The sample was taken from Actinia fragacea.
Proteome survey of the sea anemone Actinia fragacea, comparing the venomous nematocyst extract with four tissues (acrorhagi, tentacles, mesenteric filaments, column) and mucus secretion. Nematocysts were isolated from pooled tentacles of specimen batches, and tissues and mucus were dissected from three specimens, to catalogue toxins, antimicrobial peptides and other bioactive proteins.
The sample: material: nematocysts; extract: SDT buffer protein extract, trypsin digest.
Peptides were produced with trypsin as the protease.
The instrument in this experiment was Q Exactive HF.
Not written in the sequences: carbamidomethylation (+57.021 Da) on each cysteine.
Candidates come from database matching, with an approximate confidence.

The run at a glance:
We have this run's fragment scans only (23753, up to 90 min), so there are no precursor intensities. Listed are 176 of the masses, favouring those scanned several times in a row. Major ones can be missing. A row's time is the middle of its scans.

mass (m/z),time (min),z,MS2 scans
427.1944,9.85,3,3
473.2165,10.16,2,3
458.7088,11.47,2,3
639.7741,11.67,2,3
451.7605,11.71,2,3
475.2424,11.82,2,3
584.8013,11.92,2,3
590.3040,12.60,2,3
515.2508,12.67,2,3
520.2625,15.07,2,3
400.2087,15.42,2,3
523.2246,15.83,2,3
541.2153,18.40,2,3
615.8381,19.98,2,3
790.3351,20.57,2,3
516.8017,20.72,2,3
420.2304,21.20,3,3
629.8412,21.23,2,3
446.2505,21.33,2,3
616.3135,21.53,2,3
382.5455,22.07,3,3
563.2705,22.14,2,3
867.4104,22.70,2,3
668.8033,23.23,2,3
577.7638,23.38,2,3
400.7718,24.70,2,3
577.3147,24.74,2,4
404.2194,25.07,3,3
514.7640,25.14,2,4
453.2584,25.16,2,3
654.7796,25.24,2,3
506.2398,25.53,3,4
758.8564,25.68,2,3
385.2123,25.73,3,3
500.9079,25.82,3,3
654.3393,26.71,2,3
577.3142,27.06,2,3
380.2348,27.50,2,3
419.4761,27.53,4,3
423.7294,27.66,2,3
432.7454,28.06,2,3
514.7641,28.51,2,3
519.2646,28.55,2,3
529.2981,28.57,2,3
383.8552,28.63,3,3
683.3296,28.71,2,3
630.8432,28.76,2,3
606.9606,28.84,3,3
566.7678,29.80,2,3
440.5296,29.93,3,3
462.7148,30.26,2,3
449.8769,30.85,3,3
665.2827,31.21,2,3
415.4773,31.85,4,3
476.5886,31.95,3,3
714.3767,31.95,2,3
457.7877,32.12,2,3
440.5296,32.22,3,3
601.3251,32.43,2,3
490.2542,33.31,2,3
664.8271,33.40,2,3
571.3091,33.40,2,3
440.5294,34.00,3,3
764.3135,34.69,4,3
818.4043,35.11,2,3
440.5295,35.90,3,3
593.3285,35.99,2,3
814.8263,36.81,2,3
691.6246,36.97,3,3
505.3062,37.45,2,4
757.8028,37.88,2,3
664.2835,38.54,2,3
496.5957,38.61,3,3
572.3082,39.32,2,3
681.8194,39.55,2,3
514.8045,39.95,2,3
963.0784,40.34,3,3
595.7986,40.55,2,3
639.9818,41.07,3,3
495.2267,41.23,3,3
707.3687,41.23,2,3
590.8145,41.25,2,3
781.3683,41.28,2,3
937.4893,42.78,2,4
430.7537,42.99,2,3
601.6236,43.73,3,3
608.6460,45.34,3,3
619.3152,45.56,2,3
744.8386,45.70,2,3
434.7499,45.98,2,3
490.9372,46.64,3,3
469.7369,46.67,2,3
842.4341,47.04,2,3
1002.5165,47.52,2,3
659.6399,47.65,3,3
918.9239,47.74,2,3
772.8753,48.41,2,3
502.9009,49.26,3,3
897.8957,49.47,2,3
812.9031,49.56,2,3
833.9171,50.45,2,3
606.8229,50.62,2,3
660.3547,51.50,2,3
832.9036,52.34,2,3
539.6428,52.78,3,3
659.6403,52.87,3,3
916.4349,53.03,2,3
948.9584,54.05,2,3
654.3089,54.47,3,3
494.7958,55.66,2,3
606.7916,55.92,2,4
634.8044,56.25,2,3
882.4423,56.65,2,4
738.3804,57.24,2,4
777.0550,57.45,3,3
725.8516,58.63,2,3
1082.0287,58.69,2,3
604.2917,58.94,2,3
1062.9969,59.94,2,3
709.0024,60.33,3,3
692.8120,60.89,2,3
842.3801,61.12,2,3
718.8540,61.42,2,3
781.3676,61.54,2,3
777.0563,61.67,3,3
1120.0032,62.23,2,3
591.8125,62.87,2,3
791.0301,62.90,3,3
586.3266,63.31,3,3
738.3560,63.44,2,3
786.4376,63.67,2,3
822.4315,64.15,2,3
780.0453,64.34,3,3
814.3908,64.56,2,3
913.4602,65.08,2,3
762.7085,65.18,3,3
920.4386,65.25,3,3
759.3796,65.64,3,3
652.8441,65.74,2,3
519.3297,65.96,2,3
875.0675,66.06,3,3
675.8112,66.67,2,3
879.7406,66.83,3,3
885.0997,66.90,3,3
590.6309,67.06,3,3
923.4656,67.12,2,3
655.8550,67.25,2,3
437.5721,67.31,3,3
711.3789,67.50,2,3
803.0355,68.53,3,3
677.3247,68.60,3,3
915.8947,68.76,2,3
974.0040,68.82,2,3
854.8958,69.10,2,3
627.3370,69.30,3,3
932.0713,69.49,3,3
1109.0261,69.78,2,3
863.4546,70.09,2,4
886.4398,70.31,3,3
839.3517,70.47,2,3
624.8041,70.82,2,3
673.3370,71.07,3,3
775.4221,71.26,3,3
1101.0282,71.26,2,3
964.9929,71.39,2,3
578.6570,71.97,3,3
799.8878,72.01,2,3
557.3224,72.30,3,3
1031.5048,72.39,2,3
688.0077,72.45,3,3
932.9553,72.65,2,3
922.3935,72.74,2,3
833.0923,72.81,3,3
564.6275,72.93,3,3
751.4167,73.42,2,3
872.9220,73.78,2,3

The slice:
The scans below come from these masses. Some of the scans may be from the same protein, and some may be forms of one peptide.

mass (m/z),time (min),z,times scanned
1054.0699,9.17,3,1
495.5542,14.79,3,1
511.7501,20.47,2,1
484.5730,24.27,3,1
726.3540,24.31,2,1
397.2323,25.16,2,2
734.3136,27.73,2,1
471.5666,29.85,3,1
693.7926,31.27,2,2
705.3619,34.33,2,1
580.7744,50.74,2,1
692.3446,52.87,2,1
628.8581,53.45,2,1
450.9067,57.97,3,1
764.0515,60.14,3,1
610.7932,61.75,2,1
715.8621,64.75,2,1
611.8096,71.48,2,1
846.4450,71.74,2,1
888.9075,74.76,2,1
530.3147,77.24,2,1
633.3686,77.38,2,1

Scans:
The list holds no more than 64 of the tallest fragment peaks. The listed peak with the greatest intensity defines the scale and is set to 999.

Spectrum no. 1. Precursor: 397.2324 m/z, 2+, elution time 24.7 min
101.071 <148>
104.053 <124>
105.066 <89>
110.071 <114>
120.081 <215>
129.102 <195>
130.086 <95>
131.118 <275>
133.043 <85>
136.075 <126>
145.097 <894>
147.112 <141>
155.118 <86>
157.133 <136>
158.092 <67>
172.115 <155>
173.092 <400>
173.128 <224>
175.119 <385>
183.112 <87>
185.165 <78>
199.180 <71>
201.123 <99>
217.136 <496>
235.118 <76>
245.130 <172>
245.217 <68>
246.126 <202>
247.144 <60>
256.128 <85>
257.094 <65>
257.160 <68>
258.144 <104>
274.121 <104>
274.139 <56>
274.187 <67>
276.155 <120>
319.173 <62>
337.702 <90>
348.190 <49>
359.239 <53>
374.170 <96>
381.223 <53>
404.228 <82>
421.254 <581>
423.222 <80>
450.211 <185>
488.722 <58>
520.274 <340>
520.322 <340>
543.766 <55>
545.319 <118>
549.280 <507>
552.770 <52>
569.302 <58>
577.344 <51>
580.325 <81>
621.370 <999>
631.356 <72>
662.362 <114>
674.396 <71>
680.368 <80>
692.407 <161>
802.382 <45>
Candidates:
  TATVFVR (99%)
From: Hemicentin-2-like (LOC116292694, A0A6P8HTE5, Actinia tenebrosa)
What each peak is:
ion	m/z
y5	621.370
a2	145.097
y3	421.254
b2	173.092
y1	175.119
y4	520.322
b5	520.274
int. TV-28	173.128
immonium F	120.081
y6	692.407
int. TV	201.123
y6-18^2+	337.702
int. TV-18	183.112
b3-18	256.128
y3-17	404.228
y6-18	674.396
y2-17	257.160
y2	274.187
y1-17	158.092
int. VF	247.144
b3	274.139
int. TVF	348.190

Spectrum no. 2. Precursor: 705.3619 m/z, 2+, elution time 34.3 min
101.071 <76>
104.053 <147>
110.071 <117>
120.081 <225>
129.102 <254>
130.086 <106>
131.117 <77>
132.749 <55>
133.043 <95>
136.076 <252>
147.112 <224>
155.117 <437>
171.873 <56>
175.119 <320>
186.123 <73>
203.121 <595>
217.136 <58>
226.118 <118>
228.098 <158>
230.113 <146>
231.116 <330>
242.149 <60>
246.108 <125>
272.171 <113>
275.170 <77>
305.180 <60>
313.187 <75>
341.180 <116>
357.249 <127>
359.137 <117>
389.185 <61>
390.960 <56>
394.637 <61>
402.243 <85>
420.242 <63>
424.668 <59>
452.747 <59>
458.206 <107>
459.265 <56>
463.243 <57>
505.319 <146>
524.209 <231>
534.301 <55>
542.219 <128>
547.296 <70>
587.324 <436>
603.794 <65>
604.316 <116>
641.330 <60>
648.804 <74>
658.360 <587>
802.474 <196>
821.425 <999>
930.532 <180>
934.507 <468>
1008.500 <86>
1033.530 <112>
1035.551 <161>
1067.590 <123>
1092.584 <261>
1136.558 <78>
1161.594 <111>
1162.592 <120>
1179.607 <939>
Candidates:
  VMSGTLYAGQQVR (99%)
From: 116 kDa U5 small nuclear ribonucleoprotein component (LOC116306619, A0A6P8IZD7, Actinia tenebrosa)
What each peak is:
ion	m/z
y7	821.425
y11	1179.607
a2	203.121
y6	658.360
y8	934.507
y5	587.324
b2	231.116
y1	175.119
y10	1092.584
immonium Y	136.076
y9	1035.551
int. SGT-18	228.098
immonium M	104.053
int. SGT	246.108
y11-17	1162.592
y11-18	1161.594
b5-18	458.206
y3	402.243
immonium Q	101.071
y6-17	641.330

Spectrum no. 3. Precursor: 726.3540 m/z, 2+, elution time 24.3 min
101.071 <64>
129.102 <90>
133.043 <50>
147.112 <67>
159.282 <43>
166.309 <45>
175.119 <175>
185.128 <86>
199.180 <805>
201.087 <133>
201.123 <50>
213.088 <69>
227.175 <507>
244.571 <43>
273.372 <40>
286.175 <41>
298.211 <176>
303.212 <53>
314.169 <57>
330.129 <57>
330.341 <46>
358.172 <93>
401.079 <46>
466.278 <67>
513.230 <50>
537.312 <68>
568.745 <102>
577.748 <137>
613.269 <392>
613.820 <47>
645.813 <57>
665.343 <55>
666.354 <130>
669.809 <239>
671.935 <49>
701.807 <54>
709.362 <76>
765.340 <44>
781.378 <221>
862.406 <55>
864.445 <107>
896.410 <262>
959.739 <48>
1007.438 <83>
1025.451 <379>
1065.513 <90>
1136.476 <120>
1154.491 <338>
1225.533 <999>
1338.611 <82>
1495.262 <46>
Candidates:
  LLAEEDDE[Methyl]GYKR (55%)
  LLAEEDDEGYK[Methyl]R (5%)
  something unlisted (40%)
Localization is not certain.
From: Large ribosomal subunit protein uL18 (LOC116297925, A0A6P8IBE7, Actinia tenebrosa), if the peptide is right
What each peak is (best match):
ion	m/z
y10	1225.533
a2	199.180
b2	227.175
y10^2+	613.269
y8	1025.451
y9	1154.491
y7	896.410
y11^2+	669.809
y6	781.378
b3	298.211
y1	175.119
y9^2+	577.748
int. AE	201.087
y5	666.354
y9-18	1136.476
y9-18^2+	568.745
int. LA	185.128
y8-18	1007.438
y11	1338.611
y3	466.278
int. LAE	314.169
int. AEE	330.129
y2	303.212
y8^2+	513.230

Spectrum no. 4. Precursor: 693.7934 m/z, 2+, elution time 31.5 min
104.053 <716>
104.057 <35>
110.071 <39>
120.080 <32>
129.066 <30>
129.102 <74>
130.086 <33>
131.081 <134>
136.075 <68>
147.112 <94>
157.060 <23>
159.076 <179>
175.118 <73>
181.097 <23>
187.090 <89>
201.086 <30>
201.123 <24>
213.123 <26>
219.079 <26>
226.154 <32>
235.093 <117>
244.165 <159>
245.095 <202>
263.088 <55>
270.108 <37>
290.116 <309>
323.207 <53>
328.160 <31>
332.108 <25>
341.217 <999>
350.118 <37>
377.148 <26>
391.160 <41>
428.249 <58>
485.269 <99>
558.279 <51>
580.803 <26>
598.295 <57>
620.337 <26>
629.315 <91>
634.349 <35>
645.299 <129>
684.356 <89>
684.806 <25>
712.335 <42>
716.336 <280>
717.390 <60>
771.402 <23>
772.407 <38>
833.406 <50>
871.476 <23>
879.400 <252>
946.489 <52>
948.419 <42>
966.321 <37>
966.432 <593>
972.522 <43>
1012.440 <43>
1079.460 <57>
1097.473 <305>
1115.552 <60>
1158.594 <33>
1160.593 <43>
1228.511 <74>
Candidates:
  SAMMSYACGSPPK (99%)
From: Hemicentin-2-like (LOC116292694, A0A6P8HTE5, Actinia tenebrosa)
What each peak is:
ion	m/z
y3	341.217
immonium M	104.053
y9	966.432
b3	290.116
y10	1097.473
y7	716.336
y8	879.400
b2	159.076
y2	244.165
a2	131.081
y6	645.299
int. MM-28	235.093
y5	485.269
y1	147.112
y11	1228.511
y1-18	129.102
immonium Y	136.075
y4	428.249
y10-18	1079.460
int. MM	263.088
y3-18	323.207
y9-18	948.419
int. MMS	350.118
y1-17	130.086
y2-18	226.154
int. MS	219.079
int. MMS-18	332.108

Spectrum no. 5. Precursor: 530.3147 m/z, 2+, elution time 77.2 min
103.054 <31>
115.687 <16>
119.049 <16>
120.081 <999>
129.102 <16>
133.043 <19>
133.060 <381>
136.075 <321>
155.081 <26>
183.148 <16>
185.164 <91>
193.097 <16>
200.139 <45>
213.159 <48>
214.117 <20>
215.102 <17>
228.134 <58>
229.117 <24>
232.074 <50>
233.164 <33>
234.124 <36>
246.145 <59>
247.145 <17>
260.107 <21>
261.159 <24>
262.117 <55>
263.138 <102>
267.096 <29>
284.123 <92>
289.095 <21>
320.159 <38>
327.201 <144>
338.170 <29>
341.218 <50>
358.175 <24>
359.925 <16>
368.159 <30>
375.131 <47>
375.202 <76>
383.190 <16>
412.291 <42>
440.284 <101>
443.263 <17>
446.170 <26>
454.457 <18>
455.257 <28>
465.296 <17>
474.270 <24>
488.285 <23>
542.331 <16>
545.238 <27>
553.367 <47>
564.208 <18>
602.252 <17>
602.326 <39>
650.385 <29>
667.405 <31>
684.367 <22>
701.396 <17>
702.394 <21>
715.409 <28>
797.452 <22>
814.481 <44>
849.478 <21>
Candidates:
  LVNLINFLN (95%)
From: Uncharacterized protein LOC116292472 (LOC116292472, A0A6P8HSK1, Actinia tenebrosa)
What each peak is:
ion	m/z
immonium F	120.081
y1	133.060
b3	327.201
b4	440.284
a2	185.164
y3-18	375.202
y2	246.145
y2-18	228.134
int. NF	262.117
int. NLI	341.218
b2	213.159
b5	553.367
b7	814.481
a4	412.291
int. NF-28	234.124
int. FL-28	233.164
b6	667.405
b6-17	650.385
int. NLIN	455.257
y2-17	229.117
int. FL	261.159
int. LINF	488.285
b7-17	797.452
int. VN	214.117

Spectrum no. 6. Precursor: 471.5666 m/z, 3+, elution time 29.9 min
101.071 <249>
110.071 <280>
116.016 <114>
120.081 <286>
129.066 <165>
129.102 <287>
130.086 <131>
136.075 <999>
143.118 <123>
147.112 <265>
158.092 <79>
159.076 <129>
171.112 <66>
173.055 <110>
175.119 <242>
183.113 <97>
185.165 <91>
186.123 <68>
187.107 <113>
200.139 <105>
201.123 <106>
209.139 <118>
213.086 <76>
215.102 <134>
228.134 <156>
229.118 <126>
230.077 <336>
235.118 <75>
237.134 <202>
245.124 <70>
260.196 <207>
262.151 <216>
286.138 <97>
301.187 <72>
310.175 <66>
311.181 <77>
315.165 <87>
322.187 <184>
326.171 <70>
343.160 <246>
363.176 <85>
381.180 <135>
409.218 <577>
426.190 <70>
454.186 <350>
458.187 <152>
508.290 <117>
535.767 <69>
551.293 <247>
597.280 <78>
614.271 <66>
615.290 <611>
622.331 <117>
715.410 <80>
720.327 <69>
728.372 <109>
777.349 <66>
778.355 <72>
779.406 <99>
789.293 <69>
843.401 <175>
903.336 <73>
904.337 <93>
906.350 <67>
Candidates:
  GAVDGGLDIPHSM[Oxidation]K (99%)
From: Large ribosomal subunit protein uL18 (LOC116297925, A0A6P8IBE7, Actinia tenebrosa)
What each peak is:
ion	m/z
y5	615.290
int. DGG	230.077
y1-18	129.102
immonium H	110.071
y1	147.112
a2	101.071
y5-64	551.293
b4	343.160
y7	843.401
b2	129.066
b3	228.134
y3	381.180
y1-17	130.086
y6	728.372
a3	200.139
y7-64	779.406
int. AVD	286.138
a4	315.165
y5-18	597.280
int. DIP	326.171
y10^2+	535.767

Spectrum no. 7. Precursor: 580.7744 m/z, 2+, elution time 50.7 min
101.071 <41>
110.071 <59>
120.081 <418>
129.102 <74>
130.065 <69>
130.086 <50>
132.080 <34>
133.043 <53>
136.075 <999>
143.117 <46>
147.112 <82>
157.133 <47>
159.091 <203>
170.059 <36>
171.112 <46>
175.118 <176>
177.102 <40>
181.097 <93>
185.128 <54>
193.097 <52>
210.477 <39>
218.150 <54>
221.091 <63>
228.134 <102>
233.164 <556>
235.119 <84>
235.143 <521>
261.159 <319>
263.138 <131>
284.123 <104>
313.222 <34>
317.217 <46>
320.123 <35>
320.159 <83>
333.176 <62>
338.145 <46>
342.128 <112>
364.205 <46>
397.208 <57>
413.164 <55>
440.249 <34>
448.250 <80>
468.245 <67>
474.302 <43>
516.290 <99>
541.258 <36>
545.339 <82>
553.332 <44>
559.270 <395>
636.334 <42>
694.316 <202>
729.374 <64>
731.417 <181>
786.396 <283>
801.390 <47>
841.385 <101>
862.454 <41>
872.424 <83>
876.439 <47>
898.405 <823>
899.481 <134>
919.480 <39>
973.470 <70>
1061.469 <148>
Candidates:
  VYGFDMSSVR (99%)
From: type I protein arginine methyltransferase (LOC116297271, A0A6P8I9K1, Actinia tenebrosa)
What each peak is:
ion	m/z
immonium Y	136.075
y8	898.405
a2	235.143
immonium F	120.081
y6	694.316
y1	175.118
y9	1061.469
b2	263.138
y7	841.385
b3	320.159
y4	448.250
int. YG	221.091
int. YG-28	193.097
int. GFD	320.123

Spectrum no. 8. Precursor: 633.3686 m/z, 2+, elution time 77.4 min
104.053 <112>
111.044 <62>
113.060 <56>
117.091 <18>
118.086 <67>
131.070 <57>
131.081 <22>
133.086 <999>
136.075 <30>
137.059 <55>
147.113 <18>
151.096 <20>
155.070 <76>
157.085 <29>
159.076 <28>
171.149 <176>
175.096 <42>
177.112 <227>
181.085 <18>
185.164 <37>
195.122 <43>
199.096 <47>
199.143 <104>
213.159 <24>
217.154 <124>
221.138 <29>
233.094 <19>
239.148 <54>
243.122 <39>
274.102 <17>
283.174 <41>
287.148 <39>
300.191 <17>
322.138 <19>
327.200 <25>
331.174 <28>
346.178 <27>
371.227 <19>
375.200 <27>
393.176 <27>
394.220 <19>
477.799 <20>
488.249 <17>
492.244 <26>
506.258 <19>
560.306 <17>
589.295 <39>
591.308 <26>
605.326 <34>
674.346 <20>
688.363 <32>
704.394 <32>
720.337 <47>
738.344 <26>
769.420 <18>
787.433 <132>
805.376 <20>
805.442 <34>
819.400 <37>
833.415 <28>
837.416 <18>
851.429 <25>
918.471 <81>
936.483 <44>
Candidates:
  VVTGYALTMLVV (90%)
From: Hemicentin-2-like (LOC116292694, A0A6P8HTE5, Actinia tenebrosa)
What each peak is:
ion	m/z
a2	171.149
b8-18	787.433
y2	217.154
immonium M	104.053
b2	199.143
b9-18	918.471
y1	118.086
b9	936.483
b8	805.442
b7	704.394
immonium Y	136.075
int. LTM	346.178
int. TGYA	393.176
b6	591.308
int. TGY	322.138
b3	300.191

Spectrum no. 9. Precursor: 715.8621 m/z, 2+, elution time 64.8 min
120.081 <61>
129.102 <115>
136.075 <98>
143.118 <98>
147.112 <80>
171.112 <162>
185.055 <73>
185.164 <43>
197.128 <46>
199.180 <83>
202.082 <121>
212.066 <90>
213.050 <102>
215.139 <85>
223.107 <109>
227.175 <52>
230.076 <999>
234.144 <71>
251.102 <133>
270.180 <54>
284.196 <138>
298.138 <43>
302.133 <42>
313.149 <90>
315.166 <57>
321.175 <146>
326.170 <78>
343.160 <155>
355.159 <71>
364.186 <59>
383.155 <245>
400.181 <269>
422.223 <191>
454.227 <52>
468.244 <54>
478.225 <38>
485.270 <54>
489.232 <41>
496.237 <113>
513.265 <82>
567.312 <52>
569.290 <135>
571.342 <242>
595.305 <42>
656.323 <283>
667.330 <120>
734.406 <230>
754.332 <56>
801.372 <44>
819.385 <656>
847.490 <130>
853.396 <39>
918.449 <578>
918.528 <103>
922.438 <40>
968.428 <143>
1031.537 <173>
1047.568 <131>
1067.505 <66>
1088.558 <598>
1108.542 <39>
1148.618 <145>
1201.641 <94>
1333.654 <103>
Candidates:
  DNLGLVYSFTSSK (99%)
From: Hemicentin-2-like (LOC116292694, A0A6P8HTE5, Actinia tenebrosa)
What each peak is:
ion	m/z
b2	230.076
y7	819.385
y10	1088.558
y8	918.449
y6	656.323
b4	400.181
b4-17	383.155
y4	422.223
y9	1031.537
b3	343.160
y3	321.175
y5	569.290
int. YS	251.102
a2	202.082
y1-18	129.102
b5-17	496.237
int. YS-28	223.107
b2-17	213.050
immonium Y	136.075
y11	1201.641
b2-18	212.066
b5	513.265
y1	147.112
y2	234.144
immonium F	120.081
a3	315.166
a5	485.270
int. GLV	270.180
y7-18	801.372
b6-17	595.305
Probably mixed in: GILTEAIYPEVVK [z=2] - b2 171.112, b3 284.196, y5 571.342, y6 734.406, y7 847.490, y8 918.528, y9 1047.568, y10 1148.618

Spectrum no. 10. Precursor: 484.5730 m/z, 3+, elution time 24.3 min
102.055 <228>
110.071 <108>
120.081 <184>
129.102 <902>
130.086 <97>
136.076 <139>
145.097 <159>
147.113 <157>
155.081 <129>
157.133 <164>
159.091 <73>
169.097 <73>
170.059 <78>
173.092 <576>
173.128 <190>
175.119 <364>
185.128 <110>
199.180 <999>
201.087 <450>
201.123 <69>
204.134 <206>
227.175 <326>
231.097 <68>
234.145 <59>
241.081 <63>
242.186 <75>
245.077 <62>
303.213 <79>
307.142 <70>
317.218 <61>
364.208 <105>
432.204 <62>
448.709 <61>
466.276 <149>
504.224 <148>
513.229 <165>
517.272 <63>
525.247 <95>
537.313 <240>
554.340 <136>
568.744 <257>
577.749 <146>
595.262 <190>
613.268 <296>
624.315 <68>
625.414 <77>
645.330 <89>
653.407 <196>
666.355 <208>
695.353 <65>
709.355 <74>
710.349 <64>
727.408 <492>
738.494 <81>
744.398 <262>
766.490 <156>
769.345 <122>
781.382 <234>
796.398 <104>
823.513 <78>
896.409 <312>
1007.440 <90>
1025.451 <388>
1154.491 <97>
Candidates:
  LLAEEDDE[Methyl]GYKR (35%)
  something unlisted (65%)
From: Large ribosomal subunit protein uL18 (LOC116297925, A0A6P8IBE7, Actinia tenebrosa), if the peptide is right
What each peak is:
ion	m/z
a2	199.180
y8	1025.451
y1	175.119
b2	227.175
y7	896.409
y10^2+	613.268
y9-18^2+	568.744
y6	781.382
immonium E	102.055
y5	666.355
y8^2+	513.229
y3	466.276
y8-18^2+	504.224
y9^2+	577.749
immonium Y	136.076
y9	1154.491
y8-18	1007.440
y2	303.213
y7^2+	448.709

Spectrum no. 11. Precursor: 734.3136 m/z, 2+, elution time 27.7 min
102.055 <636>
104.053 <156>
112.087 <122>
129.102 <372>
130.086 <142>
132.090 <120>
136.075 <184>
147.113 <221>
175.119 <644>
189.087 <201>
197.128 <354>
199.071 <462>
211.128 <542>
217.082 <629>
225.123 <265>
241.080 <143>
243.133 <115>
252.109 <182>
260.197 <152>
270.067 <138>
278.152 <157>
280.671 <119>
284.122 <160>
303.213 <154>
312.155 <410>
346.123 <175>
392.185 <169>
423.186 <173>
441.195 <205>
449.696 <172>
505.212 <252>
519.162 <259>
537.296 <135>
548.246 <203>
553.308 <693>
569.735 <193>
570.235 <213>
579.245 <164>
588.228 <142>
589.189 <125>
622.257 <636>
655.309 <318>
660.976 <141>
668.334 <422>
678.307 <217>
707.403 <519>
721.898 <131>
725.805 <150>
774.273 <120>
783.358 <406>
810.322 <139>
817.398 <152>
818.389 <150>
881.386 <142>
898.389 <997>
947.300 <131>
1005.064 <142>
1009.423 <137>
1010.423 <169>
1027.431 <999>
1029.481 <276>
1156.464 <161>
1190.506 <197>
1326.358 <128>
Candidates:
  [Gln->pyro-Glu]-QLSEEDDDSYKR (99%)
From: a variant or close relative of Large ribosomal subunit protein uL18 (LOC116297925, A0A6P8IBE7, Actinia tenebrosa)
What each peak is:
ion	m/z
y8	1027.431
y7	898.389
y4	553.308
y1	175.119
immonium E	102.055
y10^2+	622.257
int. SE	217.082
int. SE-18	199.071
y5	668.334
b3	312.155
y6	783.358
a2	197.128
b2	225.123
y8-18^2+	505.212
b5	570.235
b4	441.195
int. SE-28	189.087
y9-18^2+	569.735
immonium Y	136.075
int. SEE	346.123
b4-18	423.186
y7^2+	449.696
y8-18 13C	1010.423
y6^2+	392.185
y9	1156.464
y2	303.213
precursor-17^2+	725.805
y8-18	1009.423
immonium R-17	112.087

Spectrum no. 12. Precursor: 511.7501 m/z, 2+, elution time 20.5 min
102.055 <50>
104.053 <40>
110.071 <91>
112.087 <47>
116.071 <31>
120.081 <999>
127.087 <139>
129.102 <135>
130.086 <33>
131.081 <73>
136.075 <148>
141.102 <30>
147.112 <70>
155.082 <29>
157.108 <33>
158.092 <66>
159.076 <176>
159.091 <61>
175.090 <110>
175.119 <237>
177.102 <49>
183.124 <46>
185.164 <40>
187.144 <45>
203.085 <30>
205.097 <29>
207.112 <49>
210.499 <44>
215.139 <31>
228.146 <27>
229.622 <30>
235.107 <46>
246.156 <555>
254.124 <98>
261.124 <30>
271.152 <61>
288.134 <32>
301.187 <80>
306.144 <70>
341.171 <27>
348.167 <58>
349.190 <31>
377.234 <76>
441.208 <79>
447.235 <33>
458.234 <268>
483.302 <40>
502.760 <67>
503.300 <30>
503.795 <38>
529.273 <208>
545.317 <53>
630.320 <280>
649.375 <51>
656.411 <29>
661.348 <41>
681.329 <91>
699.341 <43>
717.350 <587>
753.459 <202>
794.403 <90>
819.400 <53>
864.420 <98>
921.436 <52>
Candidates:
  TGFSTAPDAR (99%)
From: type I protein arginine methyltransferase (LOC116297271, A0A6P8I9K1, Actinia tenebrosa)
What each peak is:
ion	m/z
immonium F	120.081
y7	717.350
y2	246.156
y6	630.320
y4	458.234
y1	175.119
y5	529.273
b2	159.076
y8	864.420
y4-17	441.208
a2	131.081
b3	306.144
y1-17	158.092
y9	921.436
int. FS-28	207.112
int. GF-28	177.102
immonium R-17	112.087
int. FS	235.107
y7-18	699.341
y1-18	157.108
b3-18	288.134
int. GF	205.097
y2-18	228.146

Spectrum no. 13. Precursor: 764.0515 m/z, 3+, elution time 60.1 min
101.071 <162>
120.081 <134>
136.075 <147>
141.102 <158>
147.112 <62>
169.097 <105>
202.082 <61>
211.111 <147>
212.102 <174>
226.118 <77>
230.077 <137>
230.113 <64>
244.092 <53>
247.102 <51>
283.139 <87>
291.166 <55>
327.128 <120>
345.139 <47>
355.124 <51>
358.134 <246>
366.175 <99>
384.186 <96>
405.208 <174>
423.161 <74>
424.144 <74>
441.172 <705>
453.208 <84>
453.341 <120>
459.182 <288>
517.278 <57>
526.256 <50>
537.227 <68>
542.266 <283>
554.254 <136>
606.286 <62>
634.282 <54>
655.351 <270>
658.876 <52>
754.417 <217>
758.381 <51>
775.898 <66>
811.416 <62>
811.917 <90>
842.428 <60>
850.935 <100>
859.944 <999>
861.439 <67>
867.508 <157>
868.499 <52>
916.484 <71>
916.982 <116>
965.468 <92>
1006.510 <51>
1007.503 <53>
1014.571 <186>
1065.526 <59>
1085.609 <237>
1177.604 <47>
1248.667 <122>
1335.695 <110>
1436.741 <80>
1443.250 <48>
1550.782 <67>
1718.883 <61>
Candidates:
  NDQTIPAGGTSYAFLVLHNSGK (99%)
From: Hemicentin-2-like (LOC116292694, A0A6P8HTE5, Actinia tenebrosa)
What each peak is:
ion	m/z
y17^2+	859.944
b4-18	441.172
b4	459.182
y5	542.266
y6	655.351
b3	358.134
y10	1085.609
y7	754.417
y9	1014.571
y4	405.208
int. QT-18	212.102
immonium Q	101.071
int. PA-28	141.102
y8	867.508
immonium Y	136.075
b2	230.077
b5-18	554.254
immonium F	120.081
y11	1248.667
int. DQT-18	327.128
y18^2+ 13C	916.982
y12	1335.695
int. PA	169.097
y17-18^2+	850.935
int. PAGGT	384.186
y16^2+ 13C	811.917
int. PAGG	283.139
y13	1436.741
int. PAG	226.118
y18^2+	916.484
y15	1550.782
y15^2+	775.898
int. QT	230.113
y1	147.112
y16^2+	811.416
a2	202.082
y17	1718.883
y3	291.166
int. DQ	244.092
precursor-17^3+	758.381
int. DQT	345.139

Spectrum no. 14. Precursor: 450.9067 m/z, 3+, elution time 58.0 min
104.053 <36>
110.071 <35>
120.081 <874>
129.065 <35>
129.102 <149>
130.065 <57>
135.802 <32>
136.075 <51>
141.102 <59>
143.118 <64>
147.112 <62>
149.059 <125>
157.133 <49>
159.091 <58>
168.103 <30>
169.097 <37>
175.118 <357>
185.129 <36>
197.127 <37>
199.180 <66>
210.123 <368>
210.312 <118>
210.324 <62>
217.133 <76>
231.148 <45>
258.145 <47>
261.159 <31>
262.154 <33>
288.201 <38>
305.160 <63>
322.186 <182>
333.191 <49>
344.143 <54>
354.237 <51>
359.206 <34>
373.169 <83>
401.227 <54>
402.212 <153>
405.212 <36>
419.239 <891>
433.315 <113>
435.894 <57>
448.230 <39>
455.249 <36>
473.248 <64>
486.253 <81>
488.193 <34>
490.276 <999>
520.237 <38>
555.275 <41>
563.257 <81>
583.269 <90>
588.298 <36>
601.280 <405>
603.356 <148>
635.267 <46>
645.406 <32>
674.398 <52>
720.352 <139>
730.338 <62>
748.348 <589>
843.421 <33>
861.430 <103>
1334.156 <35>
Candidates:
  KEDLDFIAPFR (99%)
From: type I protein arginine methyltransferase (LOC116297271, A0A6P8I9K1, Actinia tenebrosa)
What each peak is:
ion	m/z
y4	490.276
y3	419.239
immonium F	120.081
b6	748.348
b5	601.280
y3^2+	210.123
y1	175.118
y2	322.186
y3-17	402.212
y5	603.356
a6	720.352
b7	861.430
b5-18	583.269
b3	373.169
b4	486.253
y4-17	473.248
y2-17	305.160
b6-18	730.338
int. AP-28	141.102
y3-18	401.227
int. DLD	344.143
int. IA-28	157.133
b2	258.145
int. AP	169.097
int. IA	185.129
b7-18	843.421
int. FI	261.159

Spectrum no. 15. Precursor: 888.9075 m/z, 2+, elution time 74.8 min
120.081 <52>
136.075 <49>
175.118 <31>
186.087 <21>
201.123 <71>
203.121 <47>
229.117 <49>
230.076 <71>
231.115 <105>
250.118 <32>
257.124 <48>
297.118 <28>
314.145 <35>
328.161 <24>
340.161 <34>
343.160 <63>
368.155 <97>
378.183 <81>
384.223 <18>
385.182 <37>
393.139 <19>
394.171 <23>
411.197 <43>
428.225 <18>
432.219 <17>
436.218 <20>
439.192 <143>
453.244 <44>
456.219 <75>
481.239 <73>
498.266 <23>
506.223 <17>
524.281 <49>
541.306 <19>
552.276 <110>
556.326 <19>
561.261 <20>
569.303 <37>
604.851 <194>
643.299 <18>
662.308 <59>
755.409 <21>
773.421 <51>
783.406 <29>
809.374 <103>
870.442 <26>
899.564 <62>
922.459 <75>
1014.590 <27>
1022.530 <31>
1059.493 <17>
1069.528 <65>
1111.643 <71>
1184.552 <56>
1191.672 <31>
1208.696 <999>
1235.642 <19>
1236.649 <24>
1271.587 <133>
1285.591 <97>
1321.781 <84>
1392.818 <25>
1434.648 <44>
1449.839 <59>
Candidates:
  DLNYSDFLFTEQER (99%)
From: 116 kDa U5 small nuclear ribonucleoprotein component (LOC116306619, A0A6P8IZD7, Actinia tenebrosa)
What each peak is:
ion	m/z
y10	1271.587
y6	809.374
y7	922.459
a2	201.123
y8	1069.528
b3	343.160
y5	662.308
y9	1184.552
immonium F	120.081
immonium Y	136.075
b2	229.117
y11	1434.648
y1	175.118
y4	561.261
b4	506.223
y3	432.219
Probably mixed in: AANAGALPPDLSLINLAR [z=2] - b3 257.124, b4 328.161, b5 385.182, b6 456.219, b7 569.303, y8 899.564, y9 1014.590, y10 1111.643, y11 1208.696, y12 1321.781, y13 1392.818, y14 1449.839

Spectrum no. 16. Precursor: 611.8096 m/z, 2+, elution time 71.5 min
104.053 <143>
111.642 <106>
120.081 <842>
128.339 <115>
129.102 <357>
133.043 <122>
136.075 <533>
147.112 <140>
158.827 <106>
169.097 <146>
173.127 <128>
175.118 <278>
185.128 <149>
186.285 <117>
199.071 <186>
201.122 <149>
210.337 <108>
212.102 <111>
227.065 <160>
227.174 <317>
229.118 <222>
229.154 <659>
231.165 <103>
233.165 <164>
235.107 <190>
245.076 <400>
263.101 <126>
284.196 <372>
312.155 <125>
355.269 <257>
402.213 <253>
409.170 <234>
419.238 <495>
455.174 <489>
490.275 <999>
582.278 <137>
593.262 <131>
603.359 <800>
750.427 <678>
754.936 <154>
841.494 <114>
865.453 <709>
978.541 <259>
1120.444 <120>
Compared with scan 14, the neutral mass is about 128.09 Da lighter. Shared peaks include scan 14's y1, y3, y4 and y5. Moved by the same mass: that scan's b3 to 245.076 (b2 here).
Candidates:
  EDLDFIAPFR (99%)
From: type I protein arginine methyltransferase (LOC116297271, A0A6P8I9K1, Actinia tenebrosa)
What each peak is:
ion	m/z
y4	490.275
immonium F	120.081
y5	603.359
y7	865.453
y6	750.427
y3	419.238
b4-18	455.174
b2	245.076
y1	175.118
y8	978.541
y3-17	402.213
int. DL	229.118
int. DF-28	235.107
b2-18	227.065
int. IA	185.128
int. DL-28	201.122
int. AP	169.097
int. DF	263.101

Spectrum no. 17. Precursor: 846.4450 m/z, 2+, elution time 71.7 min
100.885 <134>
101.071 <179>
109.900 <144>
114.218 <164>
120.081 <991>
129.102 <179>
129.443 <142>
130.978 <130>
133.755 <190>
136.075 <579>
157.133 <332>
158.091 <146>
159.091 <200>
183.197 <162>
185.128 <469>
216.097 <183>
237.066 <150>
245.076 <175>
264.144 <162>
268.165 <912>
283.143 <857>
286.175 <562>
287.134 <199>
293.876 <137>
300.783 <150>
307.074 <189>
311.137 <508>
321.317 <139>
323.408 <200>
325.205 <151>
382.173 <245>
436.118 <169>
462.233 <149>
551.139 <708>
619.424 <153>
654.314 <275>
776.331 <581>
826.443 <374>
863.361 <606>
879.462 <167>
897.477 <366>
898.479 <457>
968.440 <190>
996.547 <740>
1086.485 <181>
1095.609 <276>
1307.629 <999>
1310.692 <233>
Candidates:
  FYASQVVAGTNFFIK (90%)
From: Cystatin-B-like (LOC116289937, A0A6P8HAV4, Actinia tenebrosa)
What each peak is:
ion	m/z
immonium F	120.081
a2	283.143
y9	996.547
immonium Y	136.075
b2	311.137
y7	826.443
y8	897.477
y10	1095.609
b3	382.173
y12	1310.692
int. ASQ	287.134
y1-18	129.102
immonium Q	101.071
y8-18	879.462

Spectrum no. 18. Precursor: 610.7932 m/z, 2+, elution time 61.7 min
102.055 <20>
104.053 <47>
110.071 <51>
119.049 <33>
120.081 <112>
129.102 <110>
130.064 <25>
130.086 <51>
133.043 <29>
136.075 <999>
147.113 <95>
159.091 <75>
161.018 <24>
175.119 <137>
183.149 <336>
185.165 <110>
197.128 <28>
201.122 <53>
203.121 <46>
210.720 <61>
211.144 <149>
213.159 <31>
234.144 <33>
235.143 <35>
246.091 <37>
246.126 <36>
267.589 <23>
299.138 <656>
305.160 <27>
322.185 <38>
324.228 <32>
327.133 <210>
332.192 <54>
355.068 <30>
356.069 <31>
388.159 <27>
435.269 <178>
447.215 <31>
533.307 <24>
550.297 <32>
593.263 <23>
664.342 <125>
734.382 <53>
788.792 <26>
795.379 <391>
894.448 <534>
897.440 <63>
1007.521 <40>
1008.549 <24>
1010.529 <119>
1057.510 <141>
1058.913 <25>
Candidates:
  YYVMNDIFR (99%)
From: Nuclear transport factor 2 (LOC116304746, A0A6P8IWP2, Actinia tenebrosa)
What each peak is:
ion	m/z
immonium Y	136.075
a2	299.138
y7	894.448
y6	795.379
b2	327.133
y3	435.269
y8	1057.510
y1	175.119
y5	664.342
immonium F	120.081
immonium M	104.053
y2	322.185
int. MN	246.091
y4	550.297
y2-17	305.160

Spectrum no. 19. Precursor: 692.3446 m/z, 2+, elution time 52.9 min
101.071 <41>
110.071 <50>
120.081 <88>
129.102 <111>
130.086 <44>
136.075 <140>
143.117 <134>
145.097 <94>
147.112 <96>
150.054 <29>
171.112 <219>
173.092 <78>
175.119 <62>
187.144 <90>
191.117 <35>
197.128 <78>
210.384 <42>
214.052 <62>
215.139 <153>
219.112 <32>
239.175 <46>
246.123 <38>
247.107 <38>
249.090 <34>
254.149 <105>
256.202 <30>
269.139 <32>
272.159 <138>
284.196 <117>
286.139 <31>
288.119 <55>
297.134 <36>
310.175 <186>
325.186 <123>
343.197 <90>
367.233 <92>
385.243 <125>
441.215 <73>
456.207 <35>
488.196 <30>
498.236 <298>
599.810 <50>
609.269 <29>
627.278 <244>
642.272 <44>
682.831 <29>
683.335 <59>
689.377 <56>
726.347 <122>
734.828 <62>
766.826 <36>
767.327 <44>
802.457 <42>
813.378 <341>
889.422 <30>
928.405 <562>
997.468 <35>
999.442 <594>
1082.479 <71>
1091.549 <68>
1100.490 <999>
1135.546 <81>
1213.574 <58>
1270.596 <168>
Candidates:
  LGITADSVEGMYK (99%)
From: a variant or close relative of Large ribosomal subunit protein uL18 (LOC116297925, A0A6P8IBE7, Actinia tenebrosa)
What each peak is:
ion	m/z
y10	1100.490
y9	999.442
y8	928.405
y7	813.378
y4	498.236
y5	627.278
b2	171.112
y2	310.175
y12	1270.596
int. IT	215.139
immonium Y	136.075
int. GIT	272.159
a2	143.117
b4	385.243
y6	726.347
b3	284.196
y1-18	129.102
int. GIT-18	254.149
y1	147.112
int. TA-28	145.097
b4-18	367.233
int. IT-28	187.144
int. GITA	343.197
int. TA	173.092
int. IT-18	197.128
y3	441.215
y10-18	1082.479
precursor-18^2+	683.335
y11	1213.574
int. TAD	288.119
y1-17	130.086
int. VEG	286.139
a3	256.202
y5-18	609.269

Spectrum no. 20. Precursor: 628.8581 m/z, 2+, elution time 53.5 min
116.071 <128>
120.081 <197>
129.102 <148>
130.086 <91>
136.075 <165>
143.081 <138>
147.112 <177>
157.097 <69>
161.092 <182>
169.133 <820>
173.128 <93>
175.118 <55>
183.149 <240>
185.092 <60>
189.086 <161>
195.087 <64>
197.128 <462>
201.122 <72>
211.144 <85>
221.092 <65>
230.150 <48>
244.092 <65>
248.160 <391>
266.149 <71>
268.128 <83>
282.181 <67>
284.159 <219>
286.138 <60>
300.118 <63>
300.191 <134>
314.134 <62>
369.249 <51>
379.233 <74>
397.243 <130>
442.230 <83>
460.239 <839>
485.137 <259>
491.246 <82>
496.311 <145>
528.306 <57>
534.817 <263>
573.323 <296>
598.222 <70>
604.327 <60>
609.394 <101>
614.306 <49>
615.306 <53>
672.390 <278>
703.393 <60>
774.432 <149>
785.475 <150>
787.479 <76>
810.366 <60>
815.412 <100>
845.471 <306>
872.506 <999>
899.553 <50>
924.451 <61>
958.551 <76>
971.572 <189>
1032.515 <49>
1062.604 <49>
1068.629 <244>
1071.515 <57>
Candidates:
  STPVSLVLPDTK (99%)
From: 116 kDa U5 small nuclear ribonucleoprotein component (LOC116306619, A0A6P8IZD7, Actinia tenebrosa)
What each peak is:
ion	m/z
y8	872.506
y4	460.239
int. PV-28	169.133
int. PV	197.128
y2	248.160
y5	573.323
y6	672.390
y10^2+	534.817
y10	1068.629
int. LP-28	183.149
int. PVS	284.159
y9	971.572
a2	161.092
y1	147.112
b2	189.086
y7	785.475
y1-18	129.102
int. PVSLV	496.311
int. VSL	300.191
int. PVSL	397.243
int. PVSLVL	609.394
int. SL-28	173.128
y1-17	130.086
int. LP	211.144
y4-18	442.230
b3-18	268.128
int. SL	201.122
int. PVS-18	266.149
int. VSL-18	282.181
int. PDT	314.134
b3	286.138
y2-18	230.150

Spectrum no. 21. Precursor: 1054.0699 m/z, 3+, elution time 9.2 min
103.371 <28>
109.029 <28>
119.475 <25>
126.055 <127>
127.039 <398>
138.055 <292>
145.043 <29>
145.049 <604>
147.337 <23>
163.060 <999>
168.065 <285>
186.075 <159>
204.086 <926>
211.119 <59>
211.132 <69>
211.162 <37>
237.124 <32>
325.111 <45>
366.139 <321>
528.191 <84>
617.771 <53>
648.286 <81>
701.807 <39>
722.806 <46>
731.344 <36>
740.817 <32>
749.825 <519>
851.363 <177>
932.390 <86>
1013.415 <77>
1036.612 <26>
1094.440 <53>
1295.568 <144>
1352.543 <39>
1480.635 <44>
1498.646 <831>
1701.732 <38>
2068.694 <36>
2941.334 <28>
Candidates: no reliable match

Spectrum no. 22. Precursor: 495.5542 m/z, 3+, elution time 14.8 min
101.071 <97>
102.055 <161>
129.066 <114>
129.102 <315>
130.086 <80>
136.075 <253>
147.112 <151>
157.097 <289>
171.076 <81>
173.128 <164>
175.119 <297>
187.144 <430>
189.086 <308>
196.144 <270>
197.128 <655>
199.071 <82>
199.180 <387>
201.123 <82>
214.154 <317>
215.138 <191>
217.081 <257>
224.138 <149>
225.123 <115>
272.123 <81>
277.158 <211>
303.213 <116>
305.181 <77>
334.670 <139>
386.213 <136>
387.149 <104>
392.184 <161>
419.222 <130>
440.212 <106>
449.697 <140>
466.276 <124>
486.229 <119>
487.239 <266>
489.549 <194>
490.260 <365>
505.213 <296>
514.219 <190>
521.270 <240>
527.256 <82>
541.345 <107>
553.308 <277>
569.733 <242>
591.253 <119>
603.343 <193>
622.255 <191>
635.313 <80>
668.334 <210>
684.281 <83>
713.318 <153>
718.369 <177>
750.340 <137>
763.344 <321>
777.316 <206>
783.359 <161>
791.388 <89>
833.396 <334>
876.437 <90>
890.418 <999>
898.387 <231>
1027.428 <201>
Relative to scan 11, this peptide measures about 17.03 Da heavier. Recurring here: scan 11's y4, y5, y6, y6^2+, y7, y7^2+, y8 and y10^2+.
Candidates:
  QLSEEDDDSYKR (99%)
From: a variant or close relative of Large ribosomal subunit protein uL18 (LOC116297925, A0A6P8IBE7, Actinia tenebrosa)
What each peak is:
ion	m/z
a2	214.154
y1	175.119
y8-18^2+	505.213
y4	553.308
immonium Y	136.075
y9-18^2+	569.733
y7	898.387
y4^2+	277.158
y5	668.334
y8	1027.428
precursor-18^3+	489.549
y10^2+	622.255
y8^2+	514.219
immonium E	102.055
y6	783.359
y6^2+	392.184
b2-18	224.138
y7^2+	449.697
y5^2+	334.670
y3	466.276
y2	303.213
b2-17	225.123
b4-18	440.212
a1	101.071
b6-18	684.281

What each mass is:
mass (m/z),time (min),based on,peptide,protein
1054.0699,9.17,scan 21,no label,-
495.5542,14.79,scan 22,QLSEEDDDSYKR,a variant or close relative of Large ribosomal subunit protein uL18 (A0A6P8IBE7)
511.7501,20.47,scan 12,TGFSTAPDAR,type I protein arginine methyltransferase (A0A6P8I9K1)
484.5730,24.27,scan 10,LLAEEDDE[Methyl]GYKR (only a guess),"Large ribosomal subunit protein uL18 (A0A6P8IBE7), if the peptide is right"
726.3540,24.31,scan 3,LLAEEDDE[Methyl]GYKR (uncertain),"Large ribosomal subunit protein uL18 (A0A6P8IBE7), if the peptide is right"
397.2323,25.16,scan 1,TATVFVR,Hemicentin-2-like (A0A6P8HTE5)
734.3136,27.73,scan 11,[Gln->pyro-Glu]-QLSEEDDDSYKR,a variant or close relative of Large ribosomal subunit protein uL18 (A0A6P8IBE7)
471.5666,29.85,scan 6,GAVDGGLDIPHSM[Oxidation]K,Large ribosomal subunit protein uL18 (A0A6P8IBE7)
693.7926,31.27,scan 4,SAMMSYACGSPPK,Hemicentin-2-like (A0A6P8HTE5)
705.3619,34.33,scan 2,VMSGTLYAGQQVR,116 kDa U5 small nuclear ribonucleoprotein component (A0A6P8IZD7)
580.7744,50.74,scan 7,VYGFDMSSVR,type I protein arginine methyltransferase (A0A6P8I9K1)
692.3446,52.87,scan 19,LGITADSVEGMYK,a variant or close relative of Large ribosomal subunit protein uL18 (A0A6P8IBE7)
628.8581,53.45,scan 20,STPVSLVLPDTK,116 kDa U5 small nuclear ribonucleoprotein component (A0A6P8IZD7)
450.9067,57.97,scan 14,KEDLDFIAPFR,type I protein arginine methyltransferase (A0A6P8I9K1)
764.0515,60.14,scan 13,NDQTIPAGGTSYAFLVLHNSGK,Hemicentin-2-like (A0A6P8HTE5)
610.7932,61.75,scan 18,YYVMNDIFR,Nuclear transport factor 2 (A0A6P8IWP2)
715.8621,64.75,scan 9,DNLGLVYSFTSSK,Hemicentin-2-like (A0A6P8HTE5)
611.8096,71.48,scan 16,EDLDFIAPFR,type I protein arginine methyltransferase (A0A6P8I9K1)
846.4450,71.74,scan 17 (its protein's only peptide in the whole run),FYASQVVAGTNFFIK,Cystatin-B-like (A0A6P8HAV4) (rests on one peptide)
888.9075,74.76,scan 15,DLNYSDFLFTEQER,116 kDa U5 small nuclear ribonucleoprotein component (A0A6P8IZD7)
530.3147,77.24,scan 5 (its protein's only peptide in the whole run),LVNLINFLN,Uncharacterized protein LOC116292472 (A0A6P8HSK1) (rests on one peptide)
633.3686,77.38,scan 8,VVTGYALTMLVV,Hemicentin-2-like (A0A6P8HTE5)

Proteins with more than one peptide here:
- Scans 1, 4, 8, 9 and 13: 5 peptides of Hemicentin-2-like (LOC116292694, A0A6P8HTE5, Actinia tenebrosa). These scans cover residues 36-48, 566-587, 598-610, 634-640 and 648-659 of its 659 residues.
- Scans 2, 15 and 20: 3 peptides of 116 kDa U5 small nuclear ribonucleoprotein component (LOC116306619, A0A6P8IZD7, Actinia tenebrosa). These scans cover residues 163-176, 182-193 and 496-508 of its 972 residues.
- Scans 6, 11, 19 and 22: 3 peptides of Large ribosomal subunit protein uL18 (LOC116297925, A0A6P8IBE7, Actinia tenebrosa) or of its close relatives. Scans 3 and 10 may belong here too.
- Scans 7, 12, 14 and 16: 4 peptides of type I protein arginine methyltransferase (LOC116297271, A0A6P8I9K1, Actinia tenebrosa). These scans cover residues 230-239, 273-283 and 310-319 of its 382 residues.